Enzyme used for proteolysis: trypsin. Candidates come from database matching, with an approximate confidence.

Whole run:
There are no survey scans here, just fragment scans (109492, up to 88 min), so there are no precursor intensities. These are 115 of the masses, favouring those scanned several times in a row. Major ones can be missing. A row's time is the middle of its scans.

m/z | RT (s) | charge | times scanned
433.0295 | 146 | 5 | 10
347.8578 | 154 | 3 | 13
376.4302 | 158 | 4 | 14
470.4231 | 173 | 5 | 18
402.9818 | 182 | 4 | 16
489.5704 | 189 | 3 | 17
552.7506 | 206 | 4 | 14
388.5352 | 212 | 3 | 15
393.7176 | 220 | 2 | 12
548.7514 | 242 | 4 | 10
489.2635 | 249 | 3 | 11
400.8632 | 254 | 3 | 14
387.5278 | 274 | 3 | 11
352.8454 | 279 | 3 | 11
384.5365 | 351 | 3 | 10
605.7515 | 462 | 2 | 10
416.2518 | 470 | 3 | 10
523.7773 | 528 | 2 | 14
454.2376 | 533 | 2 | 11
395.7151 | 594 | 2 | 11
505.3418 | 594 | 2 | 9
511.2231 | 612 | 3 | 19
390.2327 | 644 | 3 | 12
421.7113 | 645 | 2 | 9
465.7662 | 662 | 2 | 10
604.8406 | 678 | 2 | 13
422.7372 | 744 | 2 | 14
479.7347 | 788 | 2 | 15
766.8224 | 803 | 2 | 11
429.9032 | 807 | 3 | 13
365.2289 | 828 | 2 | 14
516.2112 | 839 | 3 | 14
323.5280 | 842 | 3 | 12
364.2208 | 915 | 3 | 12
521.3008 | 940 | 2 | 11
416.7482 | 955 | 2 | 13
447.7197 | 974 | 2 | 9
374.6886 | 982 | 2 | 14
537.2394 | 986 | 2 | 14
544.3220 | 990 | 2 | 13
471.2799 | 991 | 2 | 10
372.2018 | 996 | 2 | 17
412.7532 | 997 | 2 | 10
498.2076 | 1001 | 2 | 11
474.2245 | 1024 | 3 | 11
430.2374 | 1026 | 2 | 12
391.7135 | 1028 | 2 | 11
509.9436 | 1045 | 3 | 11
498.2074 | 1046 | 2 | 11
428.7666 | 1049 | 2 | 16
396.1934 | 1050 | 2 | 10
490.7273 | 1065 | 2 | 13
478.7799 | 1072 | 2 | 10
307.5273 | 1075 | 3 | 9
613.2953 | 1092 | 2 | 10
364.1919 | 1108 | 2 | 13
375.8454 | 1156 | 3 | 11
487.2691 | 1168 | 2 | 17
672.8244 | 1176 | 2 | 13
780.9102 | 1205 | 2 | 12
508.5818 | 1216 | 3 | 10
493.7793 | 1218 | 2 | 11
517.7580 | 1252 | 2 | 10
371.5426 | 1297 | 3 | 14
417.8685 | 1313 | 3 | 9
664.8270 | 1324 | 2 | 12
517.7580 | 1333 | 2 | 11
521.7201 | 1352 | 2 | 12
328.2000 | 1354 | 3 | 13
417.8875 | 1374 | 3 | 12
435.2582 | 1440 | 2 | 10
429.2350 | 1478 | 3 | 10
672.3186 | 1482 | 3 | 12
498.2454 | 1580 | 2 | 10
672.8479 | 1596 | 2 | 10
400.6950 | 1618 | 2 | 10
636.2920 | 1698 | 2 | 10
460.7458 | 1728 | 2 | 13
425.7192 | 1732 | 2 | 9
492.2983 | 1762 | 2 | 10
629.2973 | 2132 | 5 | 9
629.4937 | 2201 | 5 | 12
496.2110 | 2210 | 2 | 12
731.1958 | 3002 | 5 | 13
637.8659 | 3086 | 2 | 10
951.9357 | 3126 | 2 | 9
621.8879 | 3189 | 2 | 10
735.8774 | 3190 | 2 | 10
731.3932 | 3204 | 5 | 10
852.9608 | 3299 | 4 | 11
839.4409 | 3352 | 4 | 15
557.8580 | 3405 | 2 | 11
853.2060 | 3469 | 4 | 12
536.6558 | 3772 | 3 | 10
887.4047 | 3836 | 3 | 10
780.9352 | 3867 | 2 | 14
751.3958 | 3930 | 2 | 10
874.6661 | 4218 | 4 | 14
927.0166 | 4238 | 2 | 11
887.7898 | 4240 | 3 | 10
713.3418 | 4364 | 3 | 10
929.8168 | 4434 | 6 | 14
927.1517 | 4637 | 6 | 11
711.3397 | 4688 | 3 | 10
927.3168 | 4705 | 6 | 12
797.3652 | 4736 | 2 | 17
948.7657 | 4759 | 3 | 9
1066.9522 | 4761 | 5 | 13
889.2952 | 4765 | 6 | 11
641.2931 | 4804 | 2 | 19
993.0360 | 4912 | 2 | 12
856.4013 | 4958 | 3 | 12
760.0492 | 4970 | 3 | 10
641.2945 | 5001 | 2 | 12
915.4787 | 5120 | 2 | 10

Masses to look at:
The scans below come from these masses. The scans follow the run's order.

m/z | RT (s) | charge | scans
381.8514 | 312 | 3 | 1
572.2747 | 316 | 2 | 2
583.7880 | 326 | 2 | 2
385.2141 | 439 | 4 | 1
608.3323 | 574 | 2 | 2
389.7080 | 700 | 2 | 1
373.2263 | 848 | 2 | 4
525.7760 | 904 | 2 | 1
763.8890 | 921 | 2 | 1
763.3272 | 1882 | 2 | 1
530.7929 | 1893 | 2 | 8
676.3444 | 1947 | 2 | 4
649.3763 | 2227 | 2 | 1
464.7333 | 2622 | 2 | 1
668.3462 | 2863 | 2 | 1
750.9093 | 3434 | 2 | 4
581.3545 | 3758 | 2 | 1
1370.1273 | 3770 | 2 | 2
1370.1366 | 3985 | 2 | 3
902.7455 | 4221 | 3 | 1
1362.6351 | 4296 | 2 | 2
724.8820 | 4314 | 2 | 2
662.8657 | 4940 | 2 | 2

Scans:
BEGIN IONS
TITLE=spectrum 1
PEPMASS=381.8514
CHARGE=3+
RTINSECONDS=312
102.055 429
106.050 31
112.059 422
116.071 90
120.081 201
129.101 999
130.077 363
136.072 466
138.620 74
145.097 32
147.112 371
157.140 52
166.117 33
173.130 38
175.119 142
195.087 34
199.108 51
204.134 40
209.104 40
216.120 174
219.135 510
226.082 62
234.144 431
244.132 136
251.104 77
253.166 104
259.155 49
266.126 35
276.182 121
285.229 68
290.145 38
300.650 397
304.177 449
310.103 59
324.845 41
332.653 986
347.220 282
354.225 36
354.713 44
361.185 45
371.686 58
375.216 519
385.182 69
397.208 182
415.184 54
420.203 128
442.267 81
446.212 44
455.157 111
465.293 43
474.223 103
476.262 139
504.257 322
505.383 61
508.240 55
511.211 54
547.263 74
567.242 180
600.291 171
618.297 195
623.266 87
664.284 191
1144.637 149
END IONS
Annotation:
  129.10 y1-18
  375.22 b3
  304.18 b2
  234.14 y2
  102.06 immonium E
  300.65 b5-18^2
  147.11 y1
  504.26 b4
  347.22 a3
  120.08 immonium F
  618.30 b5
  397.21 y3
  600.29 b5-18
  476.26 a4
  276.18 a2
  623.27 y5-17
  508.24 y4-18
  199.11 y3^2
Match: RFAENEYSK
P(correct): 0.99

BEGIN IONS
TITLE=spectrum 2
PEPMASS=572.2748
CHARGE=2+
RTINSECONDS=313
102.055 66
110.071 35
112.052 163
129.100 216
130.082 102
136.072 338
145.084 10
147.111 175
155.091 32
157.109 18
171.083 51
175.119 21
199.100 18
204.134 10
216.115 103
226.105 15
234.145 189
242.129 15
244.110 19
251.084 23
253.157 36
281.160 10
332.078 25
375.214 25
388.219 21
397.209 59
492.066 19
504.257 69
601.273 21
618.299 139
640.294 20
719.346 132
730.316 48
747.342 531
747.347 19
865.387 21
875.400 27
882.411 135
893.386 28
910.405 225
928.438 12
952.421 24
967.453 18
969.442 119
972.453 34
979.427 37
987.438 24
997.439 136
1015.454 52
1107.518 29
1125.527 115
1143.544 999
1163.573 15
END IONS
Same neutral mass as scan 1, in a different charge state and at about the same time. Shared peaks include scan 1's b3, b4, b5, y1, y2 and y3.
Annotation:
  1143.54 p
  747.34 b6
  910.41 b7
  234.15 y2
  147.11 y1
  618.30 b5
  997.44 b8
  882.41 a7
  719.35 a6
  969.44 a8
  504.26 b4
  102.06 immonium E
  397.21 y3
  730.32 b6-17
  979.43 b8-18
  893.39 b7-17
  375.21 b3
  987.44 y8
  601.27 b5-17
  640.29 y5
Match: RFAENEYSK
P(correct): 0.99

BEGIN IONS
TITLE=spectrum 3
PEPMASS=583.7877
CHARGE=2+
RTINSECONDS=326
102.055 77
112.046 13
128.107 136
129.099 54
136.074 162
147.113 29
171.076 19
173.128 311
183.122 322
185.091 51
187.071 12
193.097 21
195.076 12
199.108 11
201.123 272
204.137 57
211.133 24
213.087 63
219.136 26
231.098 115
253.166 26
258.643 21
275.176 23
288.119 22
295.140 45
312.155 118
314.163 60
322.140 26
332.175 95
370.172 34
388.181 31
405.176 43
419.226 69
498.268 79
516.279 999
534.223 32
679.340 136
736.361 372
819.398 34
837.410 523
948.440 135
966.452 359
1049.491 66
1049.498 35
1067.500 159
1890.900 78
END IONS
Annotation:
  516.28 y5
  837.41 y8
  736.36 y7
  966.45 y9
  173.13 a2
  201.12 b2
  136.07 immonium Y
  1067.50 y10
  679.34 y6
  948.44 y9-18
  312.16 b3-18
  231.10 int(TE)
  498.27 y5-18
  102.06 immonium E
  419.23 y4
  1049.49 y10-18
  213.09 int(TE-18)
  204.14 y2
  185.09 int(PS)
  405.18 int(GYPS)
  819.40 y8-18
  370.17 int(PSQG)
  147.11 y1
  322.14 int(TGY)
  288.12 int(ETG)
  258.64 y5^2
Match: VTETGYPSQGK
P(correct): 0.99

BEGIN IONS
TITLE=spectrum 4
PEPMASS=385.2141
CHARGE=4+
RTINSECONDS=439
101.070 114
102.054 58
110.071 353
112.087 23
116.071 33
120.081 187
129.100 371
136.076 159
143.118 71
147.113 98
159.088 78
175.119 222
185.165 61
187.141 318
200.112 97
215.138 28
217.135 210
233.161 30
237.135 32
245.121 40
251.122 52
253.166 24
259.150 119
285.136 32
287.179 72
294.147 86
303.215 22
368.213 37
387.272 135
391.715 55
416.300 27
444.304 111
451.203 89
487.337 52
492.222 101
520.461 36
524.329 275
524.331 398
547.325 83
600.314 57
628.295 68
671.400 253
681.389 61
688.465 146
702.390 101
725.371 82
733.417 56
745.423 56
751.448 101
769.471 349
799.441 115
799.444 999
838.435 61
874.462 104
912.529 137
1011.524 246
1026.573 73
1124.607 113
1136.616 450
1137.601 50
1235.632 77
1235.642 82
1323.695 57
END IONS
Annotation:
  110.07 immonium H
  1011.52 y8
  175.12 y1
  101.07 immonium Q
  1124.61 y9
  874.46 y7
  1235.64 y10-17
  1235.63 b11
  1323.70 y11
  745.42 y6
  487.34 y4
  215.14 b2
  416.30 y3
  112.09 immonium R-17
  303.22 y2
Match: TIAQIHEEEALKR
P(correct): 0.99

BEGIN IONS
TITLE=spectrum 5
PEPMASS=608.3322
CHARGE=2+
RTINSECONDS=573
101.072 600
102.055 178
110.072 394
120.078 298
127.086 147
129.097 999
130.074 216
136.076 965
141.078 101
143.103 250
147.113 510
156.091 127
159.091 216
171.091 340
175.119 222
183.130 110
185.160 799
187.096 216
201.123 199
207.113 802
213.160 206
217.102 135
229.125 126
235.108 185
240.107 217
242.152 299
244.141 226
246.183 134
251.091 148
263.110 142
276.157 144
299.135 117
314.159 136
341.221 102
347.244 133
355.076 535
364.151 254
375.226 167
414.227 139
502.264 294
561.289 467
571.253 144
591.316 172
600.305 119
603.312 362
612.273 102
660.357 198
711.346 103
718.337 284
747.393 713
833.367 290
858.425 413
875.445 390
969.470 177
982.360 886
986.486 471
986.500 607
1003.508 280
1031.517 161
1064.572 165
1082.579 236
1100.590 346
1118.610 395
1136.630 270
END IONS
Annotation:
  747.39 y7
  101.07 immonium Q
  147.11 y1
  986.49 y9-17
  561.29 y5
  858.43 y8-17
  875.45 y8
  502.26 y9^2
  1003.51 y9
  213.16 b2
  660.36 y6
  102.06 immonium E
  375.23 y3
  276.16 y2
  341.22 b3
Match: VLQQSVADVEK
P(correct): 0.99

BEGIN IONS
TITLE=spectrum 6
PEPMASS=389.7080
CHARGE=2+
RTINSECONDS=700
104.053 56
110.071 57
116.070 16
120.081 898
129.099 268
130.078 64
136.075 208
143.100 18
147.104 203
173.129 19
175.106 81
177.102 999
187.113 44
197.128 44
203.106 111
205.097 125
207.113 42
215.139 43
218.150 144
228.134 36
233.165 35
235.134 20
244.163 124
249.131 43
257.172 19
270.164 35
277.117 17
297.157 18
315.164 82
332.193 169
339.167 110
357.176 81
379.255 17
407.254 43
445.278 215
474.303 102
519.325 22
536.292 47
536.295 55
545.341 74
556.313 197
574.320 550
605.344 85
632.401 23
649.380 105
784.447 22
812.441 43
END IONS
Annotation:
  177.10 a2
  120.08 immonium F
  574.32 y5
  445.28 y4
  556.31 y5-18
  332.19 y3
  218.15 y2
  205.10 b2
  339.17 int(ELN-18)
  315.16 y3-17
  357.18 int(ELN)
  228.13 int(LN)
  277.12 int(FE)
Match: GFELNAK
P(correct): 0.95

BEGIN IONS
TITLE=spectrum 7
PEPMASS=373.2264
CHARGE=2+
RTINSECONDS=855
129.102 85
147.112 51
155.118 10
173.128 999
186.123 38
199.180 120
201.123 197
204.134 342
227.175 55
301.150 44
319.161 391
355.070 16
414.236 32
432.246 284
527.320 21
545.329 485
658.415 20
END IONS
Annotation:
  173.13 a2
  545.33 y5
  319.16 y3
  204.13 y2
  432.25 y4
  201.12 b2
  199.18 int(LI-28)
  129.10 y1-18
  227.18 int(LI)
  147.11 y1
  301.15 y3-18
  186.12 y2-18
  414.24 y4-18
  527.32 y5-18
  658.42 y6
Match: SLIIDGK
P(correct): 0.99

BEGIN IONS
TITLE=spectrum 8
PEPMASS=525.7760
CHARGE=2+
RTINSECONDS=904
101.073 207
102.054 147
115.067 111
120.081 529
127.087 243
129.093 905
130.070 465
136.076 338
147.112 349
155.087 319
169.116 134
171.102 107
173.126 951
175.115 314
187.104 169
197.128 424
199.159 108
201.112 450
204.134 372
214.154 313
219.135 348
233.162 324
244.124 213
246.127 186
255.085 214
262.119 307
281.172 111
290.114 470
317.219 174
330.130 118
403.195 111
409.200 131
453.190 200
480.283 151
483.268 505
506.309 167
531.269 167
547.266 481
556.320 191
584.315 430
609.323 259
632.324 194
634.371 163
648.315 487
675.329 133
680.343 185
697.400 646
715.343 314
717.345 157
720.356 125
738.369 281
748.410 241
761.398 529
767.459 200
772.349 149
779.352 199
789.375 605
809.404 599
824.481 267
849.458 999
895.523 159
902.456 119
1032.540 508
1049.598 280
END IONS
Annotation:
  809.40 y7
  204.13 y2
  147.11 y1
  136.08 immonium Y
  214.15 a2
  738.37 y6
  609.32 y5
  101.07 a1
  317.22 y3
  480.28 y4
  102.05 immonium E
  720.36 y6-18
Match: QIAEEYLGK
P(correct): 0.99

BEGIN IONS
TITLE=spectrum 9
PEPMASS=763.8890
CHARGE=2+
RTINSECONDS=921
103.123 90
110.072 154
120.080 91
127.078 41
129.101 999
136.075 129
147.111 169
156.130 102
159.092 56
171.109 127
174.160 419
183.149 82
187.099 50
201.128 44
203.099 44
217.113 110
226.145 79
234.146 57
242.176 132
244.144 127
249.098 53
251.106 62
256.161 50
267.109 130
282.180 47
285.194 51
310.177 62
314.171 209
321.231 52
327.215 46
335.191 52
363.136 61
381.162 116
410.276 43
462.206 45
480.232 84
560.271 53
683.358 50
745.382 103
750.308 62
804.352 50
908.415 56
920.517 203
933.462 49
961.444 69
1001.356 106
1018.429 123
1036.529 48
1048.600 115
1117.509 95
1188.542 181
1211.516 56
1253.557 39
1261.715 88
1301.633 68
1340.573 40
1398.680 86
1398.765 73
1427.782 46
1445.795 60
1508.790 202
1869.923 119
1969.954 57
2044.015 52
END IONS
Annotation:
  129.10 y1-18
  1188.54 y10
  147.11 y1
  136.08 immonium Y
  1018.43 y8
  1117.51 y9
  1398.68 y12
  1301.63 y11
  310.18 y2
  560.27 y4
  321.23 b3-18
  804.35 y6
  1036.53 b10-18
  410.28 b4
Match: KPIAVVDEDSYYK
P(correct): 0.99

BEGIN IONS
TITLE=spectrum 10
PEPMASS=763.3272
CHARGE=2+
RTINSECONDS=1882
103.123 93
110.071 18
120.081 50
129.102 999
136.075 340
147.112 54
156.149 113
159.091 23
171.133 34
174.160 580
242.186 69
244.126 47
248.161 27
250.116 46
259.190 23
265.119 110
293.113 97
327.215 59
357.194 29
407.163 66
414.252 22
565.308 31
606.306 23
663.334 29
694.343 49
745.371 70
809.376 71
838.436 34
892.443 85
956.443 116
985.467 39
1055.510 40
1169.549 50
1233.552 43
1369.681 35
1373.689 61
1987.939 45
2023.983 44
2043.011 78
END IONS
Annotation:
  129.10 y1-18
  136.08 immonium Y
  956.44 y8
  265.12 a2
  293.11 b2
  892.44 y8-64
  809.38 y7
  745.37 y7-64
  407.16 b3
  147.11 y1
  120.08 immonium F
  1169.55 y10-64
  694.34 y6
  1233.55 y10
  1055.51 y9-64
  565.31 y5
  248.16 y2
Match: YENYFDEM(ox)GLTK
P(correct): 0.99

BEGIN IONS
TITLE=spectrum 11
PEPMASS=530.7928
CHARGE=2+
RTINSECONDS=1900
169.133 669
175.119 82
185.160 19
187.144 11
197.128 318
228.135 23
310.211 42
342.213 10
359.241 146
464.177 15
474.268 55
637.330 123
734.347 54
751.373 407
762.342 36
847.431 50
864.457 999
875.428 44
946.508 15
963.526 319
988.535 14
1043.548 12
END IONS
Annotation:
  864.46 y7
  169.13 a2
  751.37 y6
  963.53 y8
  197.13 b2
  359.24 y3
  637.33 y5
  175.12 y1
  474.27 y4
  734.35 y6-17
  847.43 y7-17
  310.21 b3
  228.14 int(LN)
  464.18 int(NYDA)
  946.51 y8-17
  342.21 y3-17
Match: PVLNYDALR
P(correct): 0.99

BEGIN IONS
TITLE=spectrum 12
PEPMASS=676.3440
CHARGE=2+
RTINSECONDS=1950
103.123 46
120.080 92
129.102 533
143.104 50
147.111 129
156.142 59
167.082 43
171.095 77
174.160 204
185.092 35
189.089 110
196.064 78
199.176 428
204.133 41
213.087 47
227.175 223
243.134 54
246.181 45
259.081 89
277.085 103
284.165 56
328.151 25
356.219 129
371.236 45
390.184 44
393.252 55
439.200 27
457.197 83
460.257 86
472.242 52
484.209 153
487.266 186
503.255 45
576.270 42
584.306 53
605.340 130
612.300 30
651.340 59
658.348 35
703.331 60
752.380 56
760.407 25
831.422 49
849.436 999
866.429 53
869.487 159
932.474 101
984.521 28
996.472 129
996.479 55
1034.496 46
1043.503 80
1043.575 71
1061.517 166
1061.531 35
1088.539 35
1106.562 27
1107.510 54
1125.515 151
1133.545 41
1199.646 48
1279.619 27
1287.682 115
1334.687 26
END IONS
Annotation:
  849.44 y7
  129.10 y1-18
  227.18 b2
  1061.52 y9-64
  1125.52 y9
  147.11 y1
  996.47 y8
  356.22 b3
  932.47 y8-64
  120.08 immonium F
  703.33 int(PTEEFV)
  651.34 y5
  752.38 y6
  393.25 y3
  1107.51 y9-18
  831.42 y7-18
  503.26 b4
  246.18 y2
  328.15 int(PTE)
Match: LLEM(ox)PTEEFVK
P(correct): 0.99

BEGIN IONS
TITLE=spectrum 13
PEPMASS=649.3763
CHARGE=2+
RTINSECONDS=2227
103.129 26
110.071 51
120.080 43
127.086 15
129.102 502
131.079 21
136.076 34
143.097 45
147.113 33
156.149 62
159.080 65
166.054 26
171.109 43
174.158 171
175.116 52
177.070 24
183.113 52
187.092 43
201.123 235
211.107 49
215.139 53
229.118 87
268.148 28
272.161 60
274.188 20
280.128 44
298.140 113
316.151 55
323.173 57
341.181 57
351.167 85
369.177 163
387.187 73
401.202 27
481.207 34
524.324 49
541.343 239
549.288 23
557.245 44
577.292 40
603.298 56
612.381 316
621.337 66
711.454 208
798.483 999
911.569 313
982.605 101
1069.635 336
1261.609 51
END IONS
Annotation:
  798.48 y8
  1069.64 y11
  612.38 y6
  911.57 y9
  541.34 y5
  201.12 a2
  711.45 y7
  369.18 b4-18
  298.14 b3-18
  982.61 y10
  229.12 b2
  387.19 b4
  272.16 int(SAI)
  316.15 b3
  175.12 y1
  211.11 b2-18
  524.32 y5-17
  274.19 y2
Match: EVSAISVAPGIVR
P(correct): 0.99

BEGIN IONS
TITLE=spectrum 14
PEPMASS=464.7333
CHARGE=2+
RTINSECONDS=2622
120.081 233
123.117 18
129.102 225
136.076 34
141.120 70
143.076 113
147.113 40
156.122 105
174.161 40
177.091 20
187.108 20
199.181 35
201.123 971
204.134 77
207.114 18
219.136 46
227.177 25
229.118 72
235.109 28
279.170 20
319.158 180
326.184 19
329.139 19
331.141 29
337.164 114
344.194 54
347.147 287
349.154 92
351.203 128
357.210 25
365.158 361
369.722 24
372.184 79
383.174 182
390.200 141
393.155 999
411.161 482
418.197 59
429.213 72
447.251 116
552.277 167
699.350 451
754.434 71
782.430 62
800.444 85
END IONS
Annotation:
  201.12 a2
  699.35 y6
  120.08 immonium F
  129.10 y1-18
  552.28 y5
  351.20 y3
  349.15 int(FSN)
  204.13 y2
  229.12 b2
  147.11 y1
  331.14 int(FSN-18)
  187.11 y2-17
Match: DIFSNFGK picked at isotope +1
P(correct): 0.98

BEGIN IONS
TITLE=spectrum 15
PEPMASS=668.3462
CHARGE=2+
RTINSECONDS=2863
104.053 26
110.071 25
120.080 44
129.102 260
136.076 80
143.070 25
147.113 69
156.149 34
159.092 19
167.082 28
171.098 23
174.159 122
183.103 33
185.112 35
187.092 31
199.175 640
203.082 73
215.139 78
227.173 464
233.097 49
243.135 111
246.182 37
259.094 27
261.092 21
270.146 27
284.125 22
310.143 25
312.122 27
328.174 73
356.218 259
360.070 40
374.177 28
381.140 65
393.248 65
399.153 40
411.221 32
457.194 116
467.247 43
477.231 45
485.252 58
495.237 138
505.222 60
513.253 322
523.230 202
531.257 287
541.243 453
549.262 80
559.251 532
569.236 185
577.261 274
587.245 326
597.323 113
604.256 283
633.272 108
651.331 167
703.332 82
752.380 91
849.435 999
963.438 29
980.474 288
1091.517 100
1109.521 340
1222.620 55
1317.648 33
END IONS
Compared with scan 12, the neutral mass is about 16.00 Da lighter. The peaks in common include that scan's b2, b3, y1, y2, y3, y5, y6 and y7. Shifted by that mass: scan 12's y8 to 980.47, y9 to 1109.52.
Annotation:
  849.44 y7
  227.17 b2
  1109.52 y9
  980.47 y8
  129.10 y1-18
  356.22 b3
  651.33 y5
  457.19 int(PTEE)
  1091.52 y9-18
  752.38 y6
  703.33 int(PTEEFV)
  147.11 y1
  393.25 y3
  1222.62 y10
  120.08 immonium F
  246.18 y2
  963.44 y8-17
  374.18 int(LEM)
  104.05 immonium M
Match: LLEMPTEEFVK
P(correct): 0.99

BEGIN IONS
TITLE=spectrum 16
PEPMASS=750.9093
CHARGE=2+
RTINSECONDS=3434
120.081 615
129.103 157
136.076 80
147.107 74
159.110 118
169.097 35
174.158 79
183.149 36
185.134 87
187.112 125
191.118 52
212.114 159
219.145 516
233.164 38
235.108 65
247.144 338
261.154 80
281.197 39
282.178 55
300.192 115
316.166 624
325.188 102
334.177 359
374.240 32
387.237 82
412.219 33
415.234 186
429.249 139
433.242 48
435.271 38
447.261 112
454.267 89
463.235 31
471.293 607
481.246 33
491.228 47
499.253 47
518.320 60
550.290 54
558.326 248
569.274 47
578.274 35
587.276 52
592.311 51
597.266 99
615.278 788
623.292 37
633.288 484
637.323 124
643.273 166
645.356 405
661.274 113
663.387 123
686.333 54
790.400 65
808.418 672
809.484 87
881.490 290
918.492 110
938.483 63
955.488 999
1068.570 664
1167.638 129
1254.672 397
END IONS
Annotation:
  955.49 y8
  808.42 y7
  1068.57 y9
  316.17 b3-18
  120.08 immonium F
  471.29 y4
  645.36 y6
  1254.67 y11
  334.18 b3
  247.14 b2
  558.33 y5
  415.23 b4-18
  129.10 y1-18
  1167.64 y10
  300.19 int(SVL)
  447.26 int(FSVL)
  325.19 int(PNL)
  454.27 y4-17
  136.08 immonium Y
  235.11 int(FS)
  433.24 b4
  412.22 int(SPNL)
  374.24 y3
Match: VFSVLFYSSPNLK
P(correct): 0.99

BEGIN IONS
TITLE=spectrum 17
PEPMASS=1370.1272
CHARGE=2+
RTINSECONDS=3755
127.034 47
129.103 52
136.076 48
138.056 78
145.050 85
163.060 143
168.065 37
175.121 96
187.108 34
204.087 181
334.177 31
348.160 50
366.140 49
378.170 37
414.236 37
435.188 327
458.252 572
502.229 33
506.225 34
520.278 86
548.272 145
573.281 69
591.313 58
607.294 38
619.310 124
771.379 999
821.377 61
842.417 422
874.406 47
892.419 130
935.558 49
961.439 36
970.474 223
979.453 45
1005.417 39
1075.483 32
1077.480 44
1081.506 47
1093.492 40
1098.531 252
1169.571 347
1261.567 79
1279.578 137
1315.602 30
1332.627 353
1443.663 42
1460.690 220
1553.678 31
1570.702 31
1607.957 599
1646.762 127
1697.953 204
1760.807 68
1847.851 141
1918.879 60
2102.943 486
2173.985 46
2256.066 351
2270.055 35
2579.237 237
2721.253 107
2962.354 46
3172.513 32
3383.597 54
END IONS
Annotation:
  771.38 y6
  458.25 y3
  2102.94 y17-18
  842.42 y7
  1332.63 y11
  1169.57 y10
  435.19 b4
  1098.53 y9
  970.47 y8
  1460.69 y12
  548.27 b5
  1847.85 y15
  1279.58 b11
  892.42 b8
  1646.76 y13
  619.31 b6
  175.12 y1
  520.28 a5
  1261.57 b11-18
  573.28 y4
  1760.81 y14
  821.38 b7
  1918.88 y16
  591.31 a6
  136.08 immonium Y
  874.41 b8-18
  1081.51 y9-17
  2173.99 y18-18
  979.45 b9
  1443.66 y12-17
  1093.49 b10
  378.17 b3
  961.44 b9-18
  187.11 a2
  1075.48 b10-18
  1553.68 b13-17
  334.18 int(YGI)
  1570.70 b13
  1315.60 y11-17
Match: DVYGIAW(ox)ASNWQYAQQAPTDPWR
P(correct): 0.90

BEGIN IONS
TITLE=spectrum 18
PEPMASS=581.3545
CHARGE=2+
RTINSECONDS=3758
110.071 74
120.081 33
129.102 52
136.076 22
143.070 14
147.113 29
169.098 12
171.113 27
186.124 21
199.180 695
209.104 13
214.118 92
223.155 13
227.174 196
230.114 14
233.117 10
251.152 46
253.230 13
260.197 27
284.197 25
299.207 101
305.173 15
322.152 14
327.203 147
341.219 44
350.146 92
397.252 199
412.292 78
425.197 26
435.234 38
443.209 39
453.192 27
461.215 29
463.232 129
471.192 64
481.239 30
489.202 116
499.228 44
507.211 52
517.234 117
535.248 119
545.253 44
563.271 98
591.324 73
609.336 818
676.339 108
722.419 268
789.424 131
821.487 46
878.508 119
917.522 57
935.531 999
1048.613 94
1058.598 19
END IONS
Annotation:
  935.53 y9
  609.34 y5
  199.18 a2
  722.42 y6
  397.25 y3
  227.17 b2
  327.20 int(LGGV)
  463.23 int(IPDH)
  878.51 y8
  1048.61 y10
  350.15 int(PDH)
  214.12 int(GGV)
  110.07 immonium H
  591.32 y5-18
  917.52 y9-18
  129.10 y1-18
  251.15 int(HL)
  821.49 y7
  341.22 b4
  147.11 y1
  260.20 y2
  171.11 int(LG)
  284.20 b3
  305.17 y5^2
  223.16 int(HL-28)
Match: LLGGVIPDHLK
P(correct): 0.99

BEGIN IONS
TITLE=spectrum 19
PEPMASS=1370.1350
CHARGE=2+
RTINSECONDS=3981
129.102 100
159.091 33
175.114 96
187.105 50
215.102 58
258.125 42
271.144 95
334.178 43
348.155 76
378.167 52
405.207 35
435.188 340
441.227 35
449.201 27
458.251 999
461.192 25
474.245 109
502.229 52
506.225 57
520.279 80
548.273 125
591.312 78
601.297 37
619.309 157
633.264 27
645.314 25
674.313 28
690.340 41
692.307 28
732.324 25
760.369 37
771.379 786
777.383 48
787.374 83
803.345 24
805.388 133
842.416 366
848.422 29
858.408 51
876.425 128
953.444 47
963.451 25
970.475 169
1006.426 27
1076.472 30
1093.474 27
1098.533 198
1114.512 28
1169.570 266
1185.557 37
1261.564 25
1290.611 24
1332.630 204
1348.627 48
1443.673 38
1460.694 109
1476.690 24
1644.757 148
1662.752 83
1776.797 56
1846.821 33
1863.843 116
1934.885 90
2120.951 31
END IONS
The same precursor as scan 17, but 4 min later. A modification may sit on another residue here, which would move the fragments between the two sites. The peaks in common include that scan's y3, y6, y7, y8, y9, y10, y11 and y12.
Annotation:
  458.25 y3
  771.38 y6
  842.42 y7
  435.19 b4
  1169.57 y10
  1332.63 y11
  1098.53 y9
  970.48 y8
  619.31 b6
  1644.76 y13-18
  805.39 b7
  876.43 b8
  548.27 b5
  1863.84 y15
  1460.69 y12
  1934.89 y16
  787.37 b7-18
  520.28 a5
  591.31 a6
  215.10 b2
  1776.80 y14
  378.17 b3
  858.41 b8-18
  953.44 y8-17
  334.18 int(YGI)
  258.13 int(AW)
  1443.67 y12-17
  601.30 b6-18
  441.23 y3-17
  1846.82 y15-17
  159.09 immonium W
  2120.95 y17
  963.45 b9
  1261.56 b11-18
Match: DVYGIAWASNW(ox)QYAQQAPTDPWR
P(correct): 0.75

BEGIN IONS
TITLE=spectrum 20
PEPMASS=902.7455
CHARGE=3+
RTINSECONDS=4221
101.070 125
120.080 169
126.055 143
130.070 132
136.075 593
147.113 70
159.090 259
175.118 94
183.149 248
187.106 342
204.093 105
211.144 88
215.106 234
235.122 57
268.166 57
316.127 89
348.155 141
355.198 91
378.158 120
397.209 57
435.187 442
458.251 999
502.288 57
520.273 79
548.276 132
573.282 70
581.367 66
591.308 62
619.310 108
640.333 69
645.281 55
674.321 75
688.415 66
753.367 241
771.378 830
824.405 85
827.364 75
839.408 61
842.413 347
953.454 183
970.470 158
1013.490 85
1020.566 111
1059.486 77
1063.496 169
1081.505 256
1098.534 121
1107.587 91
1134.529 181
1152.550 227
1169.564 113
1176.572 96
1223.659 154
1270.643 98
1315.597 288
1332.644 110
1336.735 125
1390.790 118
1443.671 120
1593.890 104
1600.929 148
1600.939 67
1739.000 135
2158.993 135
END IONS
Annotation: no assignments
Match: no peptide assigned

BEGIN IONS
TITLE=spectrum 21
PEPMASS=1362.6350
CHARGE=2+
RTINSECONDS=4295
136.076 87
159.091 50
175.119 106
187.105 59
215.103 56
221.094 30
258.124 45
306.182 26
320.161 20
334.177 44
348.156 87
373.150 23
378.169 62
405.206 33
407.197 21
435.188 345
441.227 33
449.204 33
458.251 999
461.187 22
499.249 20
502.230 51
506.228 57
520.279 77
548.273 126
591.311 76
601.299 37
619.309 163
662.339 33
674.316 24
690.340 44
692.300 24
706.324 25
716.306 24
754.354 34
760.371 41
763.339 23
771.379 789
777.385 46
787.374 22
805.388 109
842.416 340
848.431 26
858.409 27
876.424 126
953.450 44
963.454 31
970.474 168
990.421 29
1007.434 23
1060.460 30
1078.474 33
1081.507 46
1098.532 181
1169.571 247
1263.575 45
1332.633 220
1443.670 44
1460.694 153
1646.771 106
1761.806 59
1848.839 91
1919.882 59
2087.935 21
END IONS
Against scan 17, this peptide measures about 14.98 Da lighter. The peaks in common include that scan's y6, y7, y8, y9, y10, y11, y12 and y13.
Annotation:
  458.25 y3
  771.38 y6
  435.19 b4
  842.42 y7
  1169.57 y10
  1332.63 y11
  1098.53 y9
  970.47 y8
  619.31 b6
  1460.69 y12
  876.42 b8
  548.27 b5
  805.39 b7
  1646.77 y13
  175.12 y1
  1848.84 y15
  136.08 immonium Y
  520.28 a5
  591.31 a6
  378.17 b3
  1761.81 y14
  1919.88 y16
  187.11 a2
  215.10 b2
  159.09 immonium W
  1081.51 y9-17
  258.12 int(AW)
  334.18 int(YGI)
  1443.67 y12-17
  953.45 y8-17
  601.30 b6-18
  754.35 y6-17
  441.23 y3-17
  963.45 b9
  221.09 int(YG)
  858.41 b8-18
  848.43 a8
  787.37 b7-18
  2087.94 y17-18
  320.16 int(VYG)
Match: DVYGIAWASN(deam)WQYAQQAPTDPWR
P(correct): 0.95

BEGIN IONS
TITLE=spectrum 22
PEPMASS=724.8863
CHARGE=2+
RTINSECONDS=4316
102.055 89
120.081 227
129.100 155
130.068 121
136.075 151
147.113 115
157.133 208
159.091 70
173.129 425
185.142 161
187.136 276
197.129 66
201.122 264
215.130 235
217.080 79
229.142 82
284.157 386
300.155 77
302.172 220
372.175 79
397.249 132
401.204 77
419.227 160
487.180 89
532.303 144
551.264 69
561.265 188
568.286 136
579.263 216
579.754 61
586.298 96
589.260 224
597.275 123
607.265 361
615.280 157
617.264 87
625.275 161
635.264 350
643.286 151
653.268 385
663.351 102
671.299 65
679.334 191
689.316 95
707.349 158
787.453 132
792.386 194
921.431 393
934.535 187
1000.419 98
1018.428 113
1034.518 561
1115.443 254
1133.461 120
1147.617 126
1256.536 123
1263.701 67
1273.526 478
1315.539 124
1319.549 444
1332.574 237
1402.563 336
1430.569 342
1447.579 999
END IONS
Annotation:
  1034.52 y9
  173.13 a2
  921.43 y8
  284.16 b3-18
  201.12 b2
  302.17 b3
  792.39 y7
  419.23 y4
  532.30 y5
  397.25 b4-18
  1147.62 y10
  147.11 y1
  663.35 y6
  102.06 immonium E
  372.18 int(LEE)
Match: SLTILEEMLNASK
P(correct): 0.99
Apparently also in the isolation window: ALDTLTNVLNFVK/2 at m/z 724.41, with b3 300.16, b4 401.20, y8 934.54, y11 1263.70

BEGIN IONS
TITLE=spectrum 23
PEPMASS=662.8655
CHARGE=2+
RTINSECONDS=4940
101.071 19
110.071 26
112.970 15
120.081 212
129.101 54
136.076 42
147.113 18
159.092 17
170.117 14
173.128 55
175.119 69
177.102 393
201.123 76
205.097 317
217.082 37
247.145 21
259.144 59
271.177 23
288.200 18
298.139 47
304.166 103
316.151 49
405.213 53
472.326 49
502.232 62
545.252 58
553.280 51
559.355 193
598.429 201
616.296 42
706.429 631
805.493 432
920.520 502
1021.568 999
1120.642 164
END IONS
Annotation:
  1021.57 y9
  706.43 y6
  920.52 y8
  805.49 y7
  177.10 a2
  205.10 b2
  120.08 immonium F
  559.36 y5
  1120.64 y10
  304.17 b3
  201.12 int(VT)
  175.12 y1
  502.23 b5-18
  173.13 int(VT-28)
  405.21 b4
  472.33 y4
  316.15 int(VTD)
  298.14 int(VTD-18)
  217.08 int(TD)
  271.18 y2-17
  247.15 int(FV)
  288.20 y2
Match: GFVTDVFSAIIR
P(correct): 0.99

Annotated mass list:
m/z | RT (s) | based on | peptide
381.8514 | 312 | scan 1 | RFAENEYSK
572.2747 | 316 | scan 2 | RFAENEYSK
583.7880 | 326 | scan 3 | VTETGYPSQGK
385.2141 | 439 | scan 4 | TIAQIHEEEALKR
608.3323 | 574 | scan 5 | VLQQSVADVEK
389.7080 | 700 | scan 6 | GFELNAK
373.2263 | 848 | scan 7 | SLIIDGK
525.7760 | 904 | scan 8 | QIAEEYLGK
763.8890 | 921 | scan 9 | KPIAVVDEDSYYK
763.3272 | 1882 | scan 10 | YENYFDEM(ox)GLTK
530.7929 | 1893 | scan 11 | PVLNYDALR
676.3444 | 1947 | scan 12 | LLEM(ox)PTEEFVK
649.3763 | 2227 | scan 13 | EVSAISVAPGIVR
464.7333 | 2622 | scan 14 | DIFSNFGK picked at isotope +1
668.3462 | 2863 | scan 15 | LLEMPTEEFVK
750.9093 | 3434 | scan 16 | VFSVLFYSSPNLK
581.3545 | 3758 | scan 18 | LLGGVIPDHLK
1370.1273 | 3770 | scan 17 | DVYGIAW(ox)ASNWQYAQQAPTDPWR
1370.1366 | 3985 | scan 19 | DVYGIAWASNW(ox)QYAQQAPTDPWR (uncertain)
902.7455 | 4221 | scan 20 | unassigned
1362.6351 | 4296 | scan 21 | DVYGIAWASN(deam)WQYAQQAPTDPWR
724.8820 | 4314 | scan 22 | SLTILEEMLNASK
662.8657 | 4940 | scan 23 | GFVTDVFSAIIR